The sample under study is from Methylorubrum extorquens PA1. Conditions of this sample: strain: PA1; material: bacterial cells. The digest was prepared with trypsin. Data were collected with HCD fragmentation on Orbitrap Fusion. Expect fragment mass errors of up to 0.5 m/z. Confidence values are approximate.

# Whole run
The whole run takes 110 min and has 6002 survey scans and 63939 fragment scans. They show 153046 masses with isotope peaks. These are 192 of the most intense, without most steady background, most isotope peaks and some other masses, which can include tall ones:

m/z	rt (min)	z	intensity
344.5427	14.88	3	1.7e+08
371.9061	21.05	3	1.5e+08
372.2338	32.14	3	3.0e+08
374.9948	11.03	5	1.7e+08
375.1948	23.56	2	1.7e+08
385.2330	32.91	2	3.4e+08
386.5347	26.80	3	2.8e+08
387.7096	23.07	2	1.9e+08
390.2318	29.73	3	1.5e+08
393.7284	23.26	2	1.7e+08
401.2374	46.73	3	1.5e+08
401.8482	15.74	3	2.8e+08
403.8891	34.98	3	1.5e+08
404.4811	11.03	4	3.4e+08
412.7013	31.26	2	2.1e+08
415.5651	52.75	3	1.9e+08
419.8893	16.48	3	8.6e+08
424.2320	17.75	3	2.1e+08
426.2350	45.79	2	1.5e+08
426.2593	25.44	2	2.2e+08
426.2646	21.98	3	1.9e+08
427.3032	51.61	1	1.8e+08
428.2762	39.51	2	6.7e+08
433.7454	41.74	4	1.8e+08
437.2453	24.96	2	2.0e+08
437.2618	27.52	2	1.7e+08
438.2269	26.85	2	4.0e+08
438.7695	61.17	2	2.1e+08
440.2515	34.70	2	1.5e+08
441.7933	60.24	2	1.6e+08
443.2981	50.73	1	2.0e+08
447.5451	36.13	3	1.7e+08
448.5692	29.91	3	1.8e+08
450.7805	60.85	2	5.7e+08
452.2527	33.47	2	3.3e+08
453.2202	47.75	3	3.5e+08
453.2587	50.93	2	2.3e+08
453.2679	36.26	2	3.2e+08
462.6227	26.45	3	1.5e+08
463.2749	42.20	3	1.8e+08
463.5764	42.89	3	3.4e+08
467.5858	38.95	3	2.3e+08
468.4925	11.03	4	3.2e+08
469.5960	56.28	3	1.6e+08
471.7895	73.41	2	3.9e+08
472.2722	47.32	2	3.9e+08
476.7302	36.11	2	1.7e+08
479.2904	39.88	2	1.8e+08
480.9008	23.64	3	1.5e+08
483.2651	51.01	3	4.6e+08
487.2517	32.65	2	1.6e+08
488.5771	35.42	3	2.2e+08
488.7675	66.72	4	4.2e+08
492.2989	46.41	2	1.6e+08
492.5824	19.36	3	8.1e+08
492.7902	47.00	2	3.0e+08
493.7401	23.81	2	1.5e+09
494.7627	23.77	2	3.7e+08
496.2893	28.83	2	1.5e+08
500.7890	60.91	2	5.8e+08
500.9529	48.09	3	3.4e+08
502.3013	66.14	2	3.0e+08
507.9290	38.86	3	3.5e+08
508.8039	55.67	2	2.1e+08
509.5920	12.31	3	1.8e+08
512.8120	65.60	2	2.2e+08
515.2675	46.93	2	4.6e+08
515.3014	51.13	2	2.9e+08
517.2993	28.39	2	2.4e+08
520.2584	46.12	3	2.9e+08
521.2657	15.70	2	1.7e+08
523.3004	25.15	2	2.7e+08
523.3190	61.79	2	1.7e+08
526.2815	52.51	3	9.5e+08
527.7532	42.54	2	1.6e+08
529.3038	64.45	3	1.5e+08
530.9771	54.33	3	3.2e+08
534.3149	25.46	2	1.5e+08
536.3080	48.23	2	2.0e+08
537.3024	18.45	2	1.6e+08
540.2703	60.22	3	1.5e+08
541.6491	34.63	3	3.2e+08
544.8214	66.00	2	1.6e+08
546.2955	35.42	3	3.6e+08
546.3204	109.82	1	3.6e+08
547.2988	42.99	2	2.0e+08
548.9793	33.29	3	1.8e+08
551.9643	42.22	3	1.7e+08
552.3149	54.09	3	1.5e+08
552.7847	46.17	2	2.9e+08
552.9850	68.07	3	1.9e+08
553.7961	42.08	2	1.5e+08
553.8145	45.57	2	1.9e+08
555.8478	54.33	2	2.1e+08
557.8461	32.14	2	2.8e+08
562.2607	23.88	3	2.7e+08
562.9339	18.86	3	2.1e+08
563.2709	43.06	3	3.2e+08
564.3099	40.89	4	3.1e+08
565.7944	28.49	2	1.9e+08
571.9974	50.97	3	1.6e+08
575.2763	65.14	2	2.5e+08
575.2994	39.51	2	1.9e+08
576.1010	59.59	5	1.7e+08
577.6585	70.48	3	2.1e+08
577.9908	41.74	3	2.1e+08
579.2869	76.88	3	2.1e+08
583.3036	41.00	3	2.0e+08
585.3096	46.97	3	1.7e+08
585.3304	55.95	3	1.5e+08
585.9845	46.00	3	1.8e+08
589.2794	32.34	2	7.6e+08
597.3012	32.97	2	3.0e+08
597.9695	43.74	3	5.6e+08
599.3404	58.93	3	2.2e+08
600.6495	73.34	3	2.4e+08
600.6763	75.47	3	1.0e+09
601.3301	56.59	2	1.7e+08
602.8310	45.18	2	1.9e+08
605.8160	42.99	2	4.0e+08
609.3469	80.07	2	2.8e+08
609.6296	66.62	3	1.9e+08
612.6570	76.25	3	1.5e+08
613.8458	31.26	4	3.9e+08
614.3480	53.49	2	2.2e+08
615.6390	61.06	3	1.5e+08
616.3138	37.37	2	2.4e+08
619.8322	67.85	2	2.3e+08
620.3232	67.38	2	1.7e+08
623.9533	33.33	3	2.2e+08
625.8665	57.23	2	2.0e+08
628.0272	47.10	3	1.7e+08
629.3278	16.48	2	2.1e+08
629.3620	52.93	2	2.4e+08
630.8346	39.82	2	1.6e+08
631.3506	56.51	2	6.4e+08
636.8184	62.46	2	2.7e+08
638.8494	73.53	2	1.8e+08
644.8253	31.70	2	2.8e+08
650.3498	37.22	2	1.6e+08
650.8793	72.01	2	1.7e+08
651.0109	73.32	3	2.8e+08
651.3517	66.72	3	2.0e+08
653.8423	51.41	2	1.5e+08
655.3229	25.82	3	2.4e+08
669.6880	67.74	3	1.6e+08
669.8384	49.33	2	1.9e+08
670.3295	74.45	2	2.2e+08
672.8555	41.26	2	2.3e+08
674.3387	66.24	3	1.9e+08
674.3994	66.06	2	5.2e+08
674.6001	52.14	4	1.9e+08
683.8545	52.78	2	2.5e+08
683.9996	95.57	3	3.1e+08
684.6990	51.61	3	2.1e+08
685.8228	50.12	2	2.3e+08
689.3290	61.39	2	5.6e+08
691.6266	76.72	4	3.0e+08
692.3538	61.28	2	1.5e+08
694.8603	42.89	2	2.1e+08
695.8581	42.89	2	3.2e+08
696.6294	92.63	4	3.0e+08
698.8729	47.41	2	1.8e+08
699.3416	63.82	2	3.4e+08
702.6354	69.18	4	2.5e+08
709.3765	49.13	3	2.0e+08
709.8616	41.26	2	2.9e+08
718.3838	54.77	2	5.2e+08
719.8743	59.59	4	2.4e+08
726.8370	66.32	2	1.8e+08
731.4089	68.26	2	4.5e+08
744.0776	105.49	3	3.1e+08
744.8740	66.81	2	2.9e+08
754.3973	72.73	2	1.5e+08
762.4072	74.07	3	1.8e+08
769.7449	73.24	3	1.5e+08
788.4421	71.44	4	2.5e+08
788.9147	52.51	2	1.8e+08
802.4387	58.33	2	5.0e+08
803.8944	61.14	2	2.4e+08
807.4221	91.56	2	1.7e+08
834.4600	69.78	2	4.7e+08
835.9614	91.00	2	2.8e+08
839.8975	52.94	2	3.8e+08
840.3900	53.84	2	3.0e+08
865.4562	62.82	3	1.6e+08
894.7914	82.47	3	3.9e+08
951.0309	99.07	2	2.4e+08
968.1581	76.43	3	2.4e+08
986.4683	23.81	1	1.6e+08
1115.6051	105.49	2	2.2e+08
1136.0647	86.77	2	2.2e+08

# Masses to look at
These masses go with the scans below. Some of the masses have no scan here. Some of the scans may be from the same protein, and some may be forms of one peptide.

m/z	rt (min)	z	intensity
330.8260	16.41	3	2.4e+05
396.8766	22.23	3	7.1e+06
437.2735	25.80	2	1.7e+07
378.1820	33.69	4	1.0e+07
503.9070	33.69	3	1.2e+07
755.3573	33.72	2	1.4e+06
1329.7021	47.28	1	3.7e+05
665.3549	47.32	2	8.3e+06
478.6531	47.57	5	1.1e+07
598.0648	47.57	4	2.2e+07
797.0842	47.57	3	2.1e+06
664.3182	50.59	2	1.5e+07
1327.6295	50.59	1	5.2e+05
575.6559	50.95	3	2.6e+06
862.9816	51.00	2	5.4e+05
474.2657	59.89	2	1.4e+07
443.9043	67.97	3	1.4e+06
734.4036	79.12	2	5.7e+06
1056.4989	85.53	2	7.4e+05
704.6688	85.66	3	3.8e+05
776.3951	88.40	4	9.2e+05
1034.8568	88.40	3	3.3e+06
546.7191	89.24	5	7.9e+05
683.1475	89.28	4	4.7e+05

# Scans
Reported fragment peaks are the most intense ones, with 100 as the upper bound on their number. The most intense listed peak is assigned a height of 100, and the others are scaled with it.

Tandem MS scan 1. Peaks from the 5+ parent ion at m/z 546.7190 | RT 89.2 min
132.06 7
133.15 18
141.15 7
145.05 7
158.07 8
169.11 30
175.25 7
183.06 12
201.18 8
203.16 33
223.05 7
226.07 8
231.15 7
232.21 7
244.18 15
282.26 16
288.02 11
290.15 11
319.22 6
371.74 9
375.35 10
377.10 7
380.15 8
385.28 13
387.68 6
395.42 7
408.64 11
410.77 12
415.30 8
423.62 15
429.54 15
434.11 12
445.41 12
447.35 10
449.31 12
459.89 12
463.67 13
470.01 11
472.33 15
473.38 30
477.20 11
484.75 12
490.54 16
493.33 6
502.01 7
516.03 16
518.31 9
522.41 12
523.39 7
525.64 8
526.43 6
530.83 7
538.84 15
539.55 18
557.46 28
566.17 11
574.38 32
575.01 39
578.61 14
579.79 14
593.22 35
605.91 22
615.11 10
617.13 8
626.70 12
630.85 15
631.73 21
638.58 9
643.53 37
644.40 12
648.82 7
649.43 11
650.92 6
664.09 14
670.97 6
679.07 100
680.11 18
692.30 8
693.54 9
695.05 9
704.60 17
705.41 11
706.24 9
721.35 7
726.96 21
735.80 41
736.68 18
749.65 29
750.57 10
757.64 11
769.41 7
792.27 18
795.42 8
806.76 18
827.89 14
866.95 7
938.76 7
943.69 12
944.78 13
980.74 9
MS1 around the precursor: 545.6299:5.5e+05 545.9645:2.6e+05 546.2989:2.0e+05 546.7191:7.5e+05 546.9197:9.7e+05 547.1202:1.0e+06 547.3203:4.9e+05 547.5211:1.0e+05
Potential peptides:
  MVGPDRIPIPALLATAAVHNYLIRK | 0.99
Matched peaks:
m/z 679.07: y12^2
m/z 735.80: y13^2
m/z 643.53: y11^2
m/z 593.22: y10^2
m/z 203.16: a2
m/z 574.38: b11^2
m/z 792.27: y14^2
m/z 630.85: b12^2
m/z 538.84: b10^2
m/z 385.28: b4 or b7^2
m/z 943.69: y7
m/z 288.02: b3
m/z 692.30: y5 or y19^3
m/z 231.15: b2
m/z 769.41: b7

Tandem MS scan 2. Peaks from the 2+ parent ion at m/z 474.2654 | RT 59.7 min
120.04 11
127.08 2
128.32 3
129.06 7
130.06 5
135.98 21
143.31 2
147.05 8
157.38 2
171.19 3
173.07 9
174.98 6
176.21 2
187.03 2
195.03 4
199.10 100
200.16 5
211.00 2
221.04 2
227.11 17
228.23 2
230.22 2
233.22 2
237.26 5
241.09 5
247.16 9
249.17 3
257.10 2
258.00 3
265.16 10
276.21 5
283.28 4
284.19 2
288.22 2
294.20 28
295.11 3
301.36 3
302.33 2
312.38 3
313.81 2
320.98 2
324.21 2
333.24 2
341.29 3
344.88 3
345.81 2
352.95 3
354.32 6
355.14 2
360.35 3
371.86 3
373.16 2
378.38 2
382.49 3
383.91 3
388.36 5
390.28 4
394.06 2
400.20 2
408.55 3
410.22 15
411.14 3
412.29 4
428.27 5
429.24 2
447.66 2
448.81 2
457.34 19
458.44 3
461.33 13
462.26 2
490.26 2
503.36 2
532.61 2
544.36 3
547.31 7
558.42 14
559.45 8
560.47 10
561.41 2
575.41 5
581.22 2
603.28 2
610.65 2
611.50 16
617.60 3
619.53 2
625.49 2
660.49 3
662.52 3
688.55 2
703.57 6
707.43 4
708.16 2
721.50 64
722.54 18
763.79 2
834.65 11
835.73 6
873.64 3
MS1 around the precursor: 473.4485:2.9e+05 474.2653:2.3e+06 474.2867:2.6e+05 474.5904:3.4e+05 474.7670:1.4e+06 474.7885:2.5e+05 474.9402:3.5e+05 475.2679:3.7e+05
Potential peptides:
  LLYTYFK | 0.99
Matched peaks:
m/z 199.10: a2
m/z 721.50: y5
m/z 294.20: y2
m/z 135.98: Imm-Y
m/z 457.34: y3
m/z 722.54: y5+i
m/z 227.11: b2
m/z 558.42: y4
m/z 120.04: Imm-F
m/z 834.65: y6
m/z 147.05: y1
m/z 835.73: y6+i
m/z 276.21: y2-H2O
m/z 390.28: b3
m/z 458.44: y3+i

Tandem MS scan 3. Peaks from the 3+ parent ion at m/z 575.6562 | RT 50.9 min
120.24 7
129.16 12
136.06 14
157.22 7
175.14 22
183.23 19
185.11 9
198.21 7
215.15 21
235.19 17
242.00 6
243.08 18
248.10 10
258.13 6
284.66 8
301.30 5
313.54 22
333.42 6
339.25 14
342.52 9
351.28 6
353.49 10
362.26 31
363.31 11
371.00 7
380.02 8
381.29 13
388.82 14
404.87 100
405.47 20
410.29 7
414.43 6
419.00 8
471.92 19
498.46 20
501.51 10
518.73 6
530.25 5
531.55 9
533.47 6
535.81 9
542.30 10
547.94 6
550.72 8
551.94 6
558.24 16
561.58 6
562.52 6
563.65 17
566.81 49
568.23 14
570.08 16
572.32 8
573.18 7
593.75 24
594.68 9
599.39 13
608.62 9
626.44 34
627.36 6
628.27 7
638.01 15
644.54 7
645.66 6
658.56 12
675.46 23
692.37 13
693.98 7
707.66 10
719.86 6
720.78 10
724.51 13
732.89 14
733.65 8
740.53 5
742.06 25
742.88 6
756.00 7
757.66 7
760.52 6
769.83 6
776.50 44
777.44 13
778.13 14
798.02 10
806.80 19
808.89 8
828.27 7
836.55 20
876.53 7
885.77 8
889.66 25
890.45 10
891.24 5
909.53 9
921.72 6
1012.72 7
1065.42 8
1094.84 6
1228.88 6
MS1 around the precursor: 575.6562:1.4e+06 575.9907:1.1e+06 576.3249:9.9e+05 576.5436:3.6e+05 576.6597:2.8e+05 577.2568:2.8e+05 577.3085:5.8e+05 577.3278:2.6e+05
Potential peptides:
  LEVRQPILTNGDLEK | 0.99
Matched peaks:
m/z 776.50: y7
m/z 626.44: b5
m/z 362.26: b6^2
m/z 889.66: y8
m/z 742.06: y13^2
m/z 675.46: y6
m/z 215.15: a2
m/z 498.46: b4
m/z 836.55: b7
m/z 806.80: y14^2
m/z 570.08: parent-H2O^3
m/z 388.82: y7^2
m/z 692.37: y12^2
m/z 777.44: y7+i
m/z 129.16: y1-H2O
m/z 419.00: b7^2
m/z 627.36: b5+i

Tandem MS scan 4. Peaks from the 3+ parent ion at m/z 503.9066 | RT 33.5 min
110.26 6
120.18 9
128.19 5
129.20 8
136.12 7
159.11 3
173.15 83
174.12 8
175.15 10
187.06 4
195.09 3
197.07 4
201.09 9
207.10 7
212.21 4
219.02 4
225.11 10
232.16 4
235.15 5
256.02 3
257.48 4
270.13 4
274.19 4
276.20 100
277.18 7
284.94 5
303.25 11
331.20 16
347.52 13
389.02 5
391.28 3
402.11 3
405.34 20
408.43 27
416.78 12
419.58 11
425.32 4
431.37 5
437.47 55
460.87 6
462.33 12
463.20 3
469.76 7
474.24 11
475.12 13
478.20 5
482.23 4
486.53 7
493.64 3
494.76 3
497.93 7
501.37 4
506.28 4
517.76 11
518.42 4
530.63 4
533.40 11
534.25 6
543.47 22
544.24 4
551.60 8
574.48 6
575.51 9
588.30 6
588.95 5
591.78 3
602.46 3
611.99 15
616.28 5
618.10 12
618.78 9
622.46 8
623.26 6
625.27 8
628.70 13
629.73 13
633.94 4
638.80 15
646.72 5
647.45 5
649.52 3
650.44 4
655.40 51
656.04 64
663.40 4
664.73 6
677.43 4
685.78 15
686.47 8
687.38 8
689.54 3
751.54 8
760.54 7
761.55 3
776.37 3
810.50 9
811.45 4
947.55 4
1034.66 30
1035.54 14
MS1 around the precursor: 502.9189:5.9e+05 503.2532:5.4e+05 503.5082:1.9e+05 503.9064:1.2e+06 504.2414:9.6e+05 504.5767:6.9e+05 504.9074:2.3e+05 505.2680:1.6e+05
Potential peptides:
  SISHFEDRFDTR | 0.98
Matched peaks:
m/z 276.20: y2
m/z 173.15: a2
m/z 437.47: y10^3
m/z 655.40: y10^2
m/z 408.43: y9^3 or b7^2
m/z 543.47: y8^2
m/z 405.34: y6^2
m/z 611.99: y9^2
m/z 475.12: y11^3
m/z 618.10: b10^2
m/z 175.15: y1
m/z 120.18: Imm-F
m/z 201.09: b2
m/z 469.76: y7^2
m/z 425.32: b4
m/z 391.28: y3

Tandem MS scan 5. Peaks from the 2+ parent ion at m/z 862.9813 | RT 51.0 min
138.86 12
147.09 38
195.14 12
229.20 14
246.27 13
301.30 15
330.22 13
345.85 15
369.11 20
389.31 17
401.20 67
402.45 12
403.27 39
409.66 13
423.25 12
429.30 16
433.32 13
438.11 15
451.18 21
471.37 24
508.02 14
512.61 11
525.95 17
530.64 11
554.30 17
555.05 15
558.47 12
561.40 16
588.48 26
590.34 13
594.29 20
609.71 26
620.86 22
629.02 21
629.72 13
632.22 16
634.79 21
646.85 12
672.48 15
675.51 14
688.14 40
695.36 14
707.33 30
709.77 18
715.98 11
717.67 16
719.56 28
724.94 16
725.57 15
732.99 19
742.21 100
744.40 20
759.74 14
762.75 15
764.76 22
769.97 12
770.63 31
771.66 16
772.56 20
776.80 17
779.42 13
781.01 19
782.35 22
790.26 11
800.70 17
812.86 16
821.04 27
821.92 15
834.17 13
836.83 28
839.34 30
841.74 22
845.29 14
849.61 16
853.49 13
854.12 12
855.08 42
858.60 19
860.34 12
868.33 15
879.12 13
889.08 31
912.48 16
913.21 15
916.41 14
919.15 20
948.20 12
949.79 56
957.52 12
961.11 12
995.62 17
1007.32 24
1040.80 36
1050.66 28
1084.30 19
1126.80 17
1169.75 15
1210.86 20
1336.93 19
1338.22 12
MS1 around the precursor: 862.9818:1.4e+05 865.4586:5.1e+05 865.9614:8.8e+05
Potential peptides:
  LEVRQPILTNGDLEK | 0.90
Matched peaks:
m/z 742.21: y13^2
m/z 949.79: b8
m/z 147.09: y1
m/z 1050.66: b9
m/z 1336.93: b12
m/z 389.31: y3
m/z 561.40: y5
m/z 675.51: y6
m/z 695.36: a6
m/z 854.12: parent-H2O^2

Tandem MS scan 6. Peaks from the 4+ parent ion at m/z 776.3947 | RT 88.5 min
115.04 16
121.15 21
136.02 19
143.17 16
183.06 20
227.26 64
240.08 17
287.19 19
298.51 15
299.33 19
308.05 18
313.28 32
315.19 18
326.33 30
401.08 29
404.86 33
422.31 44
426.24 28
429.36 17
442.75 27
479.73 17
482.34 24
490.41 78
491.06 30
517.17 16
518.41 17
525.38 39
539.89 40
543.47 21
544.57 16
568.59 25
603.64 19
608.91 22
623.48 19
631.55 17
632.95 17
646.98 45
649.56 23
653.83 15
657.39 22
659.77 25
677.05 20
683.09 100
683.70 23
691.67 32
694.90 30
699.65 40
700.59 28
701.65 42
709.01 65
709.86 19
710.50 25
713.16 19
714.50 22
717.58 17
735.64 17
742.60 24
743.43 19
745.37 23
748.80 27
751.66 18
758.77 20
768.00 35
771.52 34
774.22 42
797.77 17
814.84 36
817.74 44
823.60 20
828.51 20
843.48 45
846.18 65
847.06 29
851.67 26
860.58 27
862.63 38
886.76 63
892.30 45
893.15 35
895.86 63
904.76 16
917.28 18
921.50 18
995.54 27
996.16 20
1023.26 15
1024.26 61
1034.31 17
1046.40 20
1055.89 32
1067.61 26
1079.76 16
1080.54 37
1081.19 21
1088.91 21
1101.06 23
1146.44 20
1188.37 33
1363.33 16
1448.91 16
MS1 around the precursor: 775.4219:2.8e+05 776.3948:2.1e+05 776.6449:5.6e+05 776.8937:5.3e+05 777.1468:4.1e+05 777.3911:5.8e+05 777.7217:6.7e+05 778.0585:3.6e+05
Potential peptides:
  LLMAPMAVTGQEAVGSMGSDTPLSALSDKPK | 0.90
Matched peaks:
m/z 846.18: y17^2
m/z 227.26: b2
m/z 895.86: y18^2
m/z 1024.26: b21^2
m/z 892.30: y27^3
m/z 817.74: y16^2
m/z 774.22: y15^2
m/z 1188.37: y24^2
m/z 1055.89: y10
m/z 995.54: y20^2
m/z 657.39: b6
m/z 828.51: y8-NH3
m/z 735.64: b15^2
m/z 429.36: b4

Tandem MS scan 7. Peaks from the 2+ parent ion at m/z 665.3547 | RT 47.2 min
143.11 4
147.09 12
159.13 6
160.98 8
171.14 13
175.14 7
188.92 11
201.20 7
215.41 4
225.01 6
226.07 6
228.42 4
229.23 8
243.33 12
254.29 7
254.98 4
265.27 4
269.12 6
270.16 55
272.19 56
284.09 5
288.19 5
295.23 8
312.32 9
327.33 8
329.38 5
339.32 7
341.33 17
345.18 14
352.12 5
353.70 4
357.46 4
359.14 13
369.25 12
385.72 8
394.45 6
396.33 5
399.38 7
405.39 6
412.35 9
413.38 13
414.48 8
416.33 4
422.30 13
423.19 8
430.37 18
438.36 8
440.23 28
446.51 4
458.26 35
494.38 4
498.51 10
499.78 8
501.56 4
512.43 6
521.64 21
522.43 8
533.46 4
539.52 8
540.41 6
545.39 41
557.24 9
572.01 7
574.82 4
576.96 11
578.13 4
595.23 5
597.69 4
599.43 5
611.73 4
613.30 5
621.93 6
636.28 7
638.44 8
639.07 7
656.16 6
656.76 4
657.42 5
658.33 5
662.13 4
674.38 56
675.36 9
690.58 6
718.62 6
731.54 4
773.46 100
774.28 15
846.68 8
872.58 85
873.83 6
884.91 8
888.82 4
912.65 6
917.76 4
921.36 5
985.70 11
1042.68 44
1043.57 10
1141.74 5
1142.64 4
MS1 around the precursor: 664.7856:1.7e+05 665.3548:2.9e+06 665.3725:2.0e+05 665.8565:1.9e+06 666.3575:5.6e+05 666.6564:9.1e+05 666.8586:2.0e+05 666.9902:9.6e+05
Potential peptides:
  TSVGLVVESGEPR | 0.99
Matched peaks:
m/z 773.46: y7
m/z 872.58: y8 or b9
m/z 272.19: y2
m/z 674.38: y6
m/z 270.16: b3-H2O
m/z 1042.68: y10
m/z 545.39: y5
m/z 458.26: y4 or b5
m/z 440.23: b5-H2O or y4-H2O
m/z 430.37: a5
m/z 774.28: y7+i
m/z 345.18: b4
m/z 171.14: b2-H2O
m/z 985.70: y9
m/z 188.92: b2
m/z 1043.57: y10+i
m/z 557.24: b6
m/z 675.36: y6+i
m/z 327.33: b4-H2O
m/z 638.44: b7-H2O
m/z 539.52: b6-H2O
m/z 175.14: y1
m/z 254.29: y2-H2O
m/z 1141.74: y11
m/z 288.19: b3

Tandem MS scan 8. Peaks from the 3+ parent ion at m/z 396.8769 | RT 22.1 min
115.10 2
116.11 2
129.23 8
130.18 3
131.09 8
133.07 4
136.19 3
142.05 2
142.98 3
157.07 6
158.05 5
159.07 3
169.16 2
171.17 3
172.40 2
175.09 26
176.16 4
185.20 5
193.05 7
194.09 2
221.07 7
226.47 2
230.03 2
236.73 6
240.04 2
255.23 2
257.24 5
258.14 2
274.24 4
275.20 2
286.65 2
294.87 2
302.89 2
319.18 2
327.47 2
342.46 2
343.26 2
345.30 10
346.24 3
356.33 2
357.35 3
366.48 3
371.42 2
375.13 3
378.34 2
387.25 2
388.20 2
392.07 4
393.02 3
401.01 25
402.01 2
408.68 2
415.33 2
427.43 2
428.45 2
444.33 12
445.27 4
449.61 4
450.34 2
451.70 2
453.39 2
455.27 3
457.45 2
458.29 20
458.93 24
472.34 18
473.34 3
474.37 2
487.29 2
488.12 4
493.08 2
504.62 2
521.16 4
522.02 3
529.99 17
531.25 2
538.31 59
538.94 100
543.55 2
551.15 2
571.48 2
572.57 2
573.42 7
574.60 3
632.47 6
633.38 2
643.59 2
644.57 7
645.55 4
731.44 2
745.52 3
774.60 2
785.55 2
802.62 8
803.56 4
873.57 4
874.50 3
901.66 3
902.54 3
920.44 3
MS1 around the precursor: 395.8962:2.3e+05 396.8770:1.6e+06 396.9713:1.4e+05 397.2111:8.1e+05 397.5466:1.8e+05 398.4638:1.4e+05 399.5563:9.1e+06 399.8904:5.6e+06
Potential peptides:
  LC[+57.0215]DRAEVAVR | 0.99
Matched peaks:
m/z 538.31: y9^2
m/z 175.09: y1
m/z 401.01: y7^2
m/z 458.29: b8^2 or y8^2
m/z 444.33: y4
m/z 345.30: y3
m/z 573.42: y5
m/z 445.27: y4+i
m/z 574.60: y5+i

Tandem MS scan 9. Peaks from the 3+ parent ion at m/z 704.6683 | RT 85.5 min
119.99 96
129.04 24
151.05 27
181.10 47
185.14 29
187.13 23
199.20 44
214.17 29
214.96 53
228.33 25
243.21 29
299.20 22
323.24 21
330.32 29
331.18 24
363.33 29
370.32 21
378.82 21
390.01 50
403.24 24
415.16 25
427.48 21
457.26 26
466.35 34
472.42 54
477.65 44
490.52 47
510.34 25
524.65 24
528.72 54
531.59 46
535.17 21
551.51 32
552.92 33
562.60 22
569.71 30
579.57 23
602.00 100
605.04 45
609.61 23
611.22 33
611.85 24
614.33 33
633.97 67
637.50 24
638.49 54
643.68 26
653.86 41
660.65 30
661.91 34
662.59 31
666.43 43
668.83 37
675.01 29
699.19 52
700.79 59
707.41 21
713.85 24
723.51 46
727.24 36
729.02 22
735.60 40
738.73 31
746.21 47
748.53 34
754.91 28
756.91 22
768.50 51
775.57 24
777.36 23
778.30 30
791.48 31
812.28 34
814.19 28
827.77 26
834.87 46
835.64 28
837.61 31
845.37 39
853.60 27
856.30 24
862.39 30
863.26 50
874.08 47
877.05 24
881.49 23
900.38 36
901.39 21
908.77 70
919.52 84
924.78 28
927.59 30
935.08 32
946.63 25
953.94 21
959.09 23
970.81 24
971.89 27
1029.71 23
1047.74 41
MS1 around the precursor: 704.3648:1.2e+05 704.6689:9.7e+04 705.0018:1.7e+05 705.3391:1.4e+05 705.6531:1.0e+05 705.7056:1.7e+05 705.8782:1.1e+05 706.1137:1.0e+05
Potential peptides:
  TLDITYAAESGAGAMEGALDR | 0.99
Matched peaks:
m/z 919.52: y9
m/z 531.59: y5
m/z 1047.74: y11
m/z 727.24: b15^2
m/z 791.48: y7
m/z 862.39: y8
m/z 778.30: b7
m/z 330.32: b3
m/z 457.26: y4-NH3
m/z 524.65: y11^2 or b10-H2O^2
m/z 403.24: y3
m/z 187.13: a2
m/z 707.41: b6

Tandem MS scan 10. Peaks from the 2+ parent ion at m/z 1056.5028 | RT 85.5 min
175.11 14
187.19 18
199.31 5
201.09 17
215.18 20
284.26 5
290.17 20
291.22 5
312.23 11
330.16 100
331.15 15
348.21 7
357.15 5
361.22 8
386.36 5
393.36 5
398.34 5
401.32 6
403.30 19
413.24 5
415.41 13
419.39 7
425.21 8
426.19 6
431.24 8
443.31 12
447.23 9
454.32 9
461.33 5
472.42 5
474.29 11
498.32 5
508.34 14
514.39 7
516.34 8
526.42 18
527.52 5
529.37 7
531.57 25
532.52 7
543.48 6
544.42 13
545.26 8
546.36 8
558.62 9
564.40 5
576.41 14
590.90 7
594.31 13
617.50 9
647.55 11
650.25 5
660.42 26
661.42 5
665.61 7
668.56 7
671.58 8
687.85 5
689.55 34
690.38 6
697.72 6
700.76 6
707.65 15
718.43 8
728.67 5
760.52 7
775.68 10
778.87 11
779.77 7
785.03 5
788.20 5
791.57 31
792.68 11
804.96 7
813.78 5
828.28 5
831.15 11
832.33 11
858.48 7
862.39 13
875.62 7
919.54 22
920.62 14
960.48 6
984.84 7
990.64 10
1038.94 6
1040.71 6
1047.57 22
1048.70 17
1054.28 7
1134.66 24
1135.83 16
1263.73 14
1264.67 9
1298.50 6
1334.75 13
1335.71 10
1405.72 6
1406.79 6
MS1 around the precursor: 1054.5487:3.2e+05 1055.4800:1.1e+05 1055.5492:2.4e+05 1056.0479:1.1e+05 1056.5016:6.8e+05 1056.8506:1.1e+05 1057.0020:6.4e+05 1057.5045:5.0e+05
The same neutral mass as scan 9, in a different charge state and at about the same time. Recurring here: scan 9's b3, b6, y3, y5, y7, y8 and y9.
Potential peptides:
  TLDITYAAESGAGAMEGALDR | 0.99
Matched peaks:
m/z 330.16: b3
m/z 689.55: b6-H2O
m/z 791.57: y7
m/z 660.42: y6
m/z 531.57: y5
m/z 1134.66: y12
m/z 919.54: y9
m/z 290.17: y2
m/z 215.18: b2
m/z 403.30: y3
m/z 526.42: b5-H2O
m/z 187.19: a2
m/z 1135.83: y12+i
m/z 707.65: b6
m/z 175.11: y1
m/z 1263.73: y13
m/z 920.62: y9+i
m/z 544.42: b5
m/z 862.39: y8
m/z 415.41: a4
m/z 1334.75: y14
m/z 443.31: b4
m/z 792.68: y7+i
m/z 474.29: y4
m/z 312.23: b3-H2O
m/z 1335.71: y14+i
m/z 990.64: y10
m/z 1264.67: y13+i
m/z 516.34: a5
m/z 425.21: b4-H2O
m/z 760.52: b7-H2O
m/z 532.52: y5+i
m/z 514.39: y5-NH3
m/z 960.48: b9-H2O
m/z 1406.79: y15+i
m/z 1405.72: y15
m/z 690.38: b6-H2O+i
m/z 661.42: y6+i
m/z 386.36: y3-NH3
m/z 785.03: y16^2
m/z 527.52: b5-H2O+i

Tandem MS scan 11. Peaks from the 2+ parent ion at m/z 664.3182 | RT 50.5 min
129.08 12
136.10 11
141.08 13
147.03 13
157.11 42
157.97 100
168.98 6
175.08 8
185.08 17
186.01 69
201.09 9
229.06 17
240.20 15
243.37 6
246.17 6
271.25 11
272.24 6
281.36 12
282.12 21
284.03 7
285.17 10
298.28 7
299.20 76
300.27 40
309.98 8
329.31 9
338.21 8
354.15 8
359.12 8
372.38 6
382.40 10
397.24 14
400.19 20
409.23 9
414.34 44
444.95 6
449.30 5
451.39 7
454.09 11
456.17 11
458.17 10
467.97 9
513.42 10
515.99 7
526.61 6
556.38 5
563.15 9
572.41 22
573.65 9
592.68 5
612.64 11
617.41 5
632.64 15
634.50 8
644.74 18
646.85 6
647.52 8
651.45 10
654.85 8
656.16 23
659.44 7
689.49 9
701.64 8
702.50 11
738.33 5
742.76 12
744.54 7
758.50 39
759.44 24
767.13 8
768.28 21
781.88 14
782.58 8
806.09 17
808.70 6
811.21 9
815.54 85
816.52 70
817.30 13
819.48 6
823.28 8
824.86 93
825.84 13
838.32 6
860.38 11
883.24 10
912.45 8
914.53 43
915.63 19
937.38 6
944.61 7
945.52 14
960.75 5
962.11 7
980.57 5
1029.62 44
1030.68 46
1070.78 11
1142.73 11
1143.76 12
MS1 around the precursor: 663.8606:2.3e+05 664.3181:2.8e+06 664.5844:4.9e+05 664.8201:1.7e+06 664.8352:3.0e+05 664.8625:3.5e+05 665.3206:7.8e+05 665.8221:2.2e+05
Potential peptides:
  NALDVGGEYAYR | 0.99
Matched peaks:
m/z 815.54: y7
m/z 299.20: b3
m/z 186.01: b2
m/z 1029.62: y9
m/z 414.34: b4
m/z 914.53: y8
m/z 758.50: y6
m/z 759.44: y6+i
m/z 572.41: y4
m/z 915.63: y8+i
m/z 397.24: b4-NH3
m/z 281.36: b3-H2O
m/z 271.25: a3
m/z 136.10: Imm-Y
m/z 1142.73: y10
m/z 513.42: b5
m/z 409.23: y3
m/z 338.21: y2

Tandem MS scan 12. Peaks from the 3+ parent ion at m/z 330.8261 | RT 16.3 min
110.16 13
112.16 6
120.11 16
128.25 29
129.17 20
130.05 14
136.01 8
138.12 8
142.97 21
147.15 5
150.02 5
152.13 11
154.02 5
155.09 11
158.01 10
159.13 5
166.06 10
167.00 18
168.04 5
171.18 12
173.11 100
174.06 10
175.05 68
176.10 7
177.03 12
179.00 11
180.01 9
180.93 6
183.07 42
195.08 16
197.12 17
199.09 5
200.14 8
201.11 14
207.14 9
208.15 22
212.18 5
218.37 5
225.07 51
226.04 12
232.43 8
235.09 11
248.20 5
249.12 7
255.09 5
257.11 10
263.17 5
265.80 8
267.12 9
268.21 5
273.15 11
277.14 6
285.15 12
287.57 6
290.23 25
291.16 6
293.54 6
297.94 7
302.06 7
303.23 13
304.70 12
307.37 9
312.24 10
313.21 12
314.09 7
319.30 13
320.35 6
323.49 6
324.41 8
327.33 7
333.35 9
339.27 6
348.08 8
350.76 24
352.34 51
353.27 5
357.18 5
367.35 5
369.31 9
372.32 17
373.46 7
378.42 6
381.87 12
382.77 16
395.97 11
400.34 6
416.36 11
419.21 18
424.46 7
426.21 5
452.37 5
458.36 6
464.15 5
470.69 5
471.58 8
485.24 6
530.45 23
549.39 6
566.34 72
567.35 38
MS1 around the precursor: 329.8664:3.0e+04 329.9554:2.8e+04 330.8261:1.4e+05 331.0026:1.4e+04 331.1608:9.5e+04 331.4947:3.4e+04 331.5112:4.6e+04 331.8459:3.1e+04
Compared with scan 4, this peptide measures about 519.24 Da lighter. The peaks in common include scan 4's b2 and y1. Shifted by that mass, divided by the ion's charge: scan 4's y9^2 to 352.34 (y5^2 here), y10^2 to 395.97 (y6^2 here).
Potential peptides:
  SISHFEDR | 0.99
Matched peaks:
m/z 173.11: a2
m/z 566.34: y4
m/z 175.05: y1
m/z 352.34: y5^2
m/z 183.07: b2-H2O
m/z 290.23: y2
m/z 419.21: y3
m/z 120.11: Imm-F
m/z 201.11: b2
m/z 110.16: Imm-H
m/z 395.97: y6^2

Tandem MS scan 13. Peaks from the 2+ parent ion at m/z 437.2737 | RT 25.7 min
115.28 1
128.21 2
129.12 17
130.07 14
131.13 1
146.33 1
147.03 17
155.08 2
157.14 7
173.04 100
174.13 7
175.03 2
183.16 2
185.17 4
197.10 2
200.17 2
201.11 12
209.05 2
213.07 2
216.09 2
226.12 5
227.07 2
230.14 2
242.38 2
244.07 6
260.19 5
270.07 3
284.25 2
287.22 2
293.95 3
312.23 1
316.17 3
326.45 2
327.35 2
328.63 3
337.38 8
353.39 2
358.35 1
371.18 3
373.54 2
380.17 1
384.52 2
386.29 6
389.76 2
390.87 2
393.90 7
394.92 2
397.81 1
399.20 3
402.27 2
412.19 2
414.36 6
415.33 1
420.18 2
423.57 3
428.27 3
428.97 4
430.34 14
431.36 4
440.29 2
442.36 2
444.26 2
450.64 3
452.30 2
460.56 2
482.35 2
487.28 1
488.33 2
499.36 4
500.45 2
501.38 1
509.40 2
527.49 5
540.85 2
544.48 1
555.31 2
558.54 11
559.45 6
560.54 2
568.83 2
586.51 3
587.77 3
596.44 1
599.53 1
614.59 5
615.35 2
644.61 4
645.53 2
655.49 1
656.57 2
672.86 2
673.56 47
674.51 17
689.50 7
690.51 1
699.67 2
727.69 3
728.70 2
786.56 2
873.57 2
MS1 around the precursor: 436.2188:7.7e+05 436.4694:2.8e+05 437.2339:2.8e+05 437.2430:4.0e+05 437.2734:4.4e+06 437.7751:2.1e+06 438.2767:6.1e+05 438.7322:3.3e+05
Potential peptides:
  SIDKGLLK | 0.99
Matched peaks:
m/z 173.04: a2
m/z 673.56: y6
m/z 147.03: y1
m/z 674.51: y6+i
m/z 129.12: y1-H2O
m/z 430.34: y4
m/z 201.11: b2
m/z 558.54: y5
m/z 337.38: y6^2
m/z 614.59: b6
m/z 260.19: y2
m/z 431.36: y4+i
m/z 316.17: b3

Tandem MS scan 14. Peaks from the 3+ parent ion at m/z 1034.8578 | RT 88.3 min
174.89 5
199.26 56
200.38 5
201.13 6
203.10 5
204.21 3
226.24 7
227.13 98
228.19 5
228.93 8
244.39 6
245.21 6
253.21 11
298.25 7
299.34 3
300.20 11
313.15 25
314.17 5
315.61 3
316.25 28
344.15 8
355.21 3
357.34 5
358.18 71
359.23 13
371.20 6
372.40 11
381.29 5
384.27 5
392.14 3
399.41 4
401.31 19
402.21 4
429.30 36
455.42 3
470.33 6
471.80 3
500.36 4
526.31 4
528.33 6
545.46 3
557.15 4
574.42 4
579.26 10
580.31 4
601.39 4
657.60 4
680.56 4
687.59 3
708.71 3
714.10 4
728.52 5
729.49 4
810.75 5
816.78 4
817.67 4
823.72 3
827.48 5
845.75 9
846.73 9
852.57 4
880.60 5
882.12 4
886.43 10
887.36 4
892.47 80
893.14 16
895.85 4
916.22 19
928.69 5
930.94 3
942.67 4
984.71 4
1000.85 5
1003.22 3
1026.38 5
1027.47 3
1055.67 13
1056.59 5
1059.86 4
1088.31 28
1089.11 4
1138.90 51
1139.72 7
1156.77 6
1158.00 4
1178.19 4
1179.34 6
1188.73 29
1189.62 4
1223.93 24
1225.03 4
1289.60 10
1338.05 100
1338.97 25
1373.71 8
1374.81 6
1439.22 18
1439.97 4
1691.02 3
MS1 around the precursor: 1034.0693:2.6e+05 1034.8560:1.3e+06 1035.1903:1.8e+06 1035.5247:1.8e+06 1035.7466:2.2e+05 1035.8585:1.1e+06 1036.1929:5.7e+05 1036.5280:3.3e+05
Same neutral mass as scan 6, at another charge and at about the same time. Shared peaks include that scan's b2, b4, y10, y16^2 and y27^3.
Potential peptides:
  LLMAPMAVTGQEAVGSMGSDTPLSALSDKPK | 0.99
Matched peaks:
m/z 1338.05: y27^2
m/z 227.13: b2
m/z 892.47: y27^3
m/z 358.18: b3
m/z 199.26: a2
m/z 1138.90: y23^2
m/z 429.30: b4
m/z 1088.31: y22^2
m/z 1223.93: y25^2
m/z 401.31: a4
m/z 916.22: y28^3 or b19^2
m/z 1055.67: y10
m/z 359.23: b3+i
m/z 372.40: y3
m/z 886.43: y18-H2O^2 or y27-H2O^3
m/z 1289.60: y26^2
m/z 579.26: y11^2
m/z 845.75: y8 or y17^2
m/z 226.24: y2-H2O
m/z 470.33: y4-NH3
m/z 1156.77: y11
m/z 928.69: b9
m/z 728.52: b7
m/z 1056.59: y10+i
m/z 1059.86: y21^2
m/z 574.42: y5
m/z 817.67: y16^2
m/z 526.31: b5
m/z 930.94: y19^2
m/z 687.59: y6
m/z 1691.02: y17

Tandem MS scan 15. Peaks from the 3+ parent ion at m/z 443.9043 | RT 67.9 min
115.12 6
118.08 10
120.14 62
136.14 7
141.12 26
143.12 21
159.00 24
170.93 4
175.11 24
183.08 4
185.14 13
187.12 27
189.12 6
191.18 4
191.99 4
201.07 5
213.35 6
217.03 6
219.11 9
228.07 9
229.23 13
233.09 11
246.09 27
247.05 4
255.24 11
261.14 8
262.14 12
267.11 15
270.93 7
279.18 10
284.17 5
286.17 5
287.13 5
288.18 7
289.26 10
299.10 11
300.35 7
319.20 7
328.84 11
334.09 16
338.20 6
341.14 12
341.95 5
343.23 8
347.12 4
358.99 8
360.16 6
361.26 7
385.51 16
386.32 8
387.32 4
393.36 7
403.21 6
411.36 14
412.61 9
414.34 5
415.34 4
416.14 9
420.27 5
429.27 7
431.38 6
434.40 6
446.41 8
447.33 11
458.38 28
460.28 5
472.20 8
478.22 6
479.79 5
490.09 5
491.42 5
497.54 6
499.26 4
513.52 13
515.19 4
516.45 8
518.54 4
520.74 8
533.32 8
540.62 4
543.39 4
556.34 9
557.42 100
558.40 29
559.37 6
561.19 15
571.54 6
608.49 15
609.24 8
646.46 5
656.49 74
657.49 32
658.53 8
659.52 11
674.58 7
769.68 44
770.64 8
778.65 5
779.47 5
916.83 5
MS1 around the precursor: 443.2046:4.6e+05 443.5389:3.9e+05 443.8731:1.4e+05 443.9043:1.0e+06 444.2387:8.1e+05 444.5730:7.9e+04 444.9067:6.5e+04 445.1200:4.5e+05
Same neutral mass as scan 7, in a different charge state, but 21 min later. Shared peaks include scan 7's b2, b3, b6 and y1.
Potential peptides:
  TSVGLVVESGEPR | 0.95
Matched peaks:
m/z 557.42: b6
m/z 656.49: b7
m/z 657.49: b7+i
m/z 558.40: b6+i
m/z 458.38: b5 or y4
m/z 175.11: y1
m/z 255.24: y2-NH3
m/z 328.84: b7^2 or y6-H2O^2
m/z 279.18: b6^2
m/z 288.18: b3
m/z 189.12: b2
m/z 571.54: y11^2

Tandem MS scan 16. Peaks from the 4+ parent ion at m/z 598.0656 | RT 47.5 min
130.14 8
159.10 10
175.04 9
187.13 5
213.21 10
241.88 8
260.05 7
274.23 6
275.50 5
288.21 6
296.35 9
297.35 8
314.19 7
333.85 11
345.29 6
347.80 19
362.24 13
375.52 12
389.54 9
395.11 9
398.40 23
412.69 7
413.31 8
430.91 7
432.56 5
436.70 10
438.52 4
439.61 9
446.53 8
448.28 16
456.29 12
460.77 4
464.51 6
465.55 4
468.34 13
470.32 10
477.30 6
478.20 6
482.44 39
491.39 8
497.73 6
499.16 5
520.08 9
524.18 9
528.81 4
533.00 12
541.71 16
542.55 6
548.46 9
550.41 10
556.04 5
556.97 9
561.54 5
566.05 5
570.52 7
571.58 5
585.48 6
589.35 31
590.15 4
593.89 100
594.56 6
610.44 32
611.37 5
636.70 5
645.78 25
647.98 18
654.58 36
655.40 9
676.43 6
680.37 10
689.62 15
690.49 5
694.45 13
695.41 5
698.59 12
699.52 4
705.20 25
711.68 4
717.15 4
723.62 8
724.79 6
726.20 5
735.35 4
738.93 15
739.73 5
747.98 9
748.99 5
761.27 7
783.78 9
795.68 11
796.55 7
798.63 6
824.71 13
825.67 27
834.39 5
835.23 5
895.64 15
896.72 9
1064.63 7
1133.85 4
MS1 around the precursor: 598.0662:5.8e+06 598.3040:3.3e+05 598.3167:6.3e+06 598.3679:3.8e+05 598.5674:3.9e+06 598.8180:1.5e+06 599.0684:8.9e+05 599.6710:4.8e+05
Potential peptides:
  LRGETHTWTPDTVATLQHAVR | 0.99
Matched peaks:
m/z 593.89: parent-H2O^4
m/z 482.44: y4
m/z 654.58: y12^2
m/z 610.44: y5
m/z 705.20: y13^2
m/z 347.80: b6^2
m/z 647.98: b11^2
m/z 895.64: y8
m/z 738.93: b13-H2O^2
m/z 689.62: b12-H2O^2
m/z 694.45: b6
m/z 824.71: y7
m/z 456.29: b4
m/z 698.59: b12^2
m/z 159.10: Imm-W
m/z 436.70: y12^3
m/z 896.72: y8+i
m/z 548.46: y10^2
m/z 747.98: b13^2
m/z 783.78: b14^2
m/z 723.62: y6
m/z 241.88: y4^2
m/z 491.39: b8^2
m/z 1064.63: b9-H2O
m/z 274.23: y2
m/z 345.29: y3
m/z 676.43: b6-H2O
m/z 695.41: b6+i
m/z 611.37: y5+i

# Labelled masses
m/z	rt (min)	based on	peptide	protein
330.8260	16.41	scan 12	SISHFEDR	Glutamate synthase [NADPH] large chain (A0A1S1P404)
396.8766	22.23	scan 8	LC[+57.0215]DRAEVAVR	Glutamate synthase [NADPH] large chain (A0A1S1P404)
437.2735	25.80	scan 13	SIDKGLLK	Glutamate synthase [NADPH] large chain (A0A1S1P404)
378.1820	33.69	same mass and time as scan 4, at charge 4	SISHFEDRFDTR	Glutamate synthase [NADPH] large chain (A0A1S1P404)
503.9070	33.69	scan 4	SISHFEDRFDTR	Glutamate synthase [NADPH] large chain (A0A1S1P404)
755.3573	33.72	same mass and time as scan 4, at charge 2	SISHFEDRFDTR	Glutamate synthase [NADPH] large chain (A0A1S1P404)
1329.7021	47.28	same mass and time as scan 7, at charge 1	TSVGLVVESGEPR	Glutamate synthase [NADPH] large chain (A0A1S1P404)
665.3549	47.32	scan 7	TSVGLVVESGEPR	Glutamate synthase [NADPH] large chain (A0A1S1P404)
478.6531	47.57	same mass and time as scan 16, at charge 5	LRGETHTWTPDTVATLQHAVR	Glutamate synthase [NADPH] large chain (A0A1S1P404)
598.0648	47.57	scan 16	LRGETHTWTPDTVATLQHAVR	Glutamate synthase [NADPH] large chain (A0A1S1P404)
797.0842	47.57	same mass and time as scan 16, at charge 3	LRGETHTWTPDTVATLQHAVR	Glutamate synthase [NADPH] large chain (A0A1S1P404)
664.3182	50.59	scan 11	NALDVGGEYAYR	Glutamate synthase [NADPH] large chain (A0A1S1P404)
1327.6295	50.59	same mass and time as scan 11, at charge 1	NALDVGGEYAYR	Glutamate synthase [NADPH] large chain (A0A1S1P404)
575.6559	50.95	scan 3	LEVRQPILTNGDLEK	Glutamate synthase [NADPH] large chain (A0A1S1P404)
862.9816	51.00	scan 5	LEVRQPILTNGDLEK	Glutamate synthase [NADPH] large chain (A0A1S1P404)
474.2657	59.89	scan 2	LLYTYFK	Glutamate synthase [NADPH] large chain (A0A1S1P404)
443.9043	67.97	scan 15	TSVGLVVESGEPR	Glutamate synthase [NADPH] large chain (A0A1S1P404)
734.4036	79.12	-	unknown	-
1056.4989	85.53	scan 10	TLDITYAAESGAGAMEGALDR	Glutamate synthase [NADPH] large chain (A0A1S1P404)
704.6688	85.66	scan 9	TLDITYAAESGAGAMEGALDR	Glutamate synthase [NADPH] large chain (A0A1S1P404)
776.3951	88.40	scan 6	LLMAPMAVTGQEAVGSMGSDTPLSALSDKPK	Glutamate synthase [NADPH] large chain (A0A1S1P404)
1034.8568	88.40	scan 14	LLMAPMAVTGQEAVGSMGSDTPLSALSDKPK	Glutamate synthase [NADPH] large chain (A0A1S1P404)
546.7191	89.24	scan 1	MVGPDRIPIPALLATAAVHNYLIRK	Glutamate synthase [NADPH] large chain (A0A1S1P404)
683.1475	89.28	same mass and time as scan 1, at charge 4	MVGPDRIPIPALLATAAVHNYLIRK	Glutamate synthase [NADPH] large chain (A0A1S1P404)

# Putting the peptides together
- Scans 1, 2, 3, 4, 5, 6, 7, 8, 9, 10, 11, 12, 13, 14, 15 and 16: 12 peptides of Glutamate synthase [NADPH] large chain (BK022_15095, A0A1S1P404, Methylorubrum extorquens). These scans cover residues 514-551, 595-609, 612-654, 666-690, 694-706, 754-761 and 829-861 of its 1572 residues.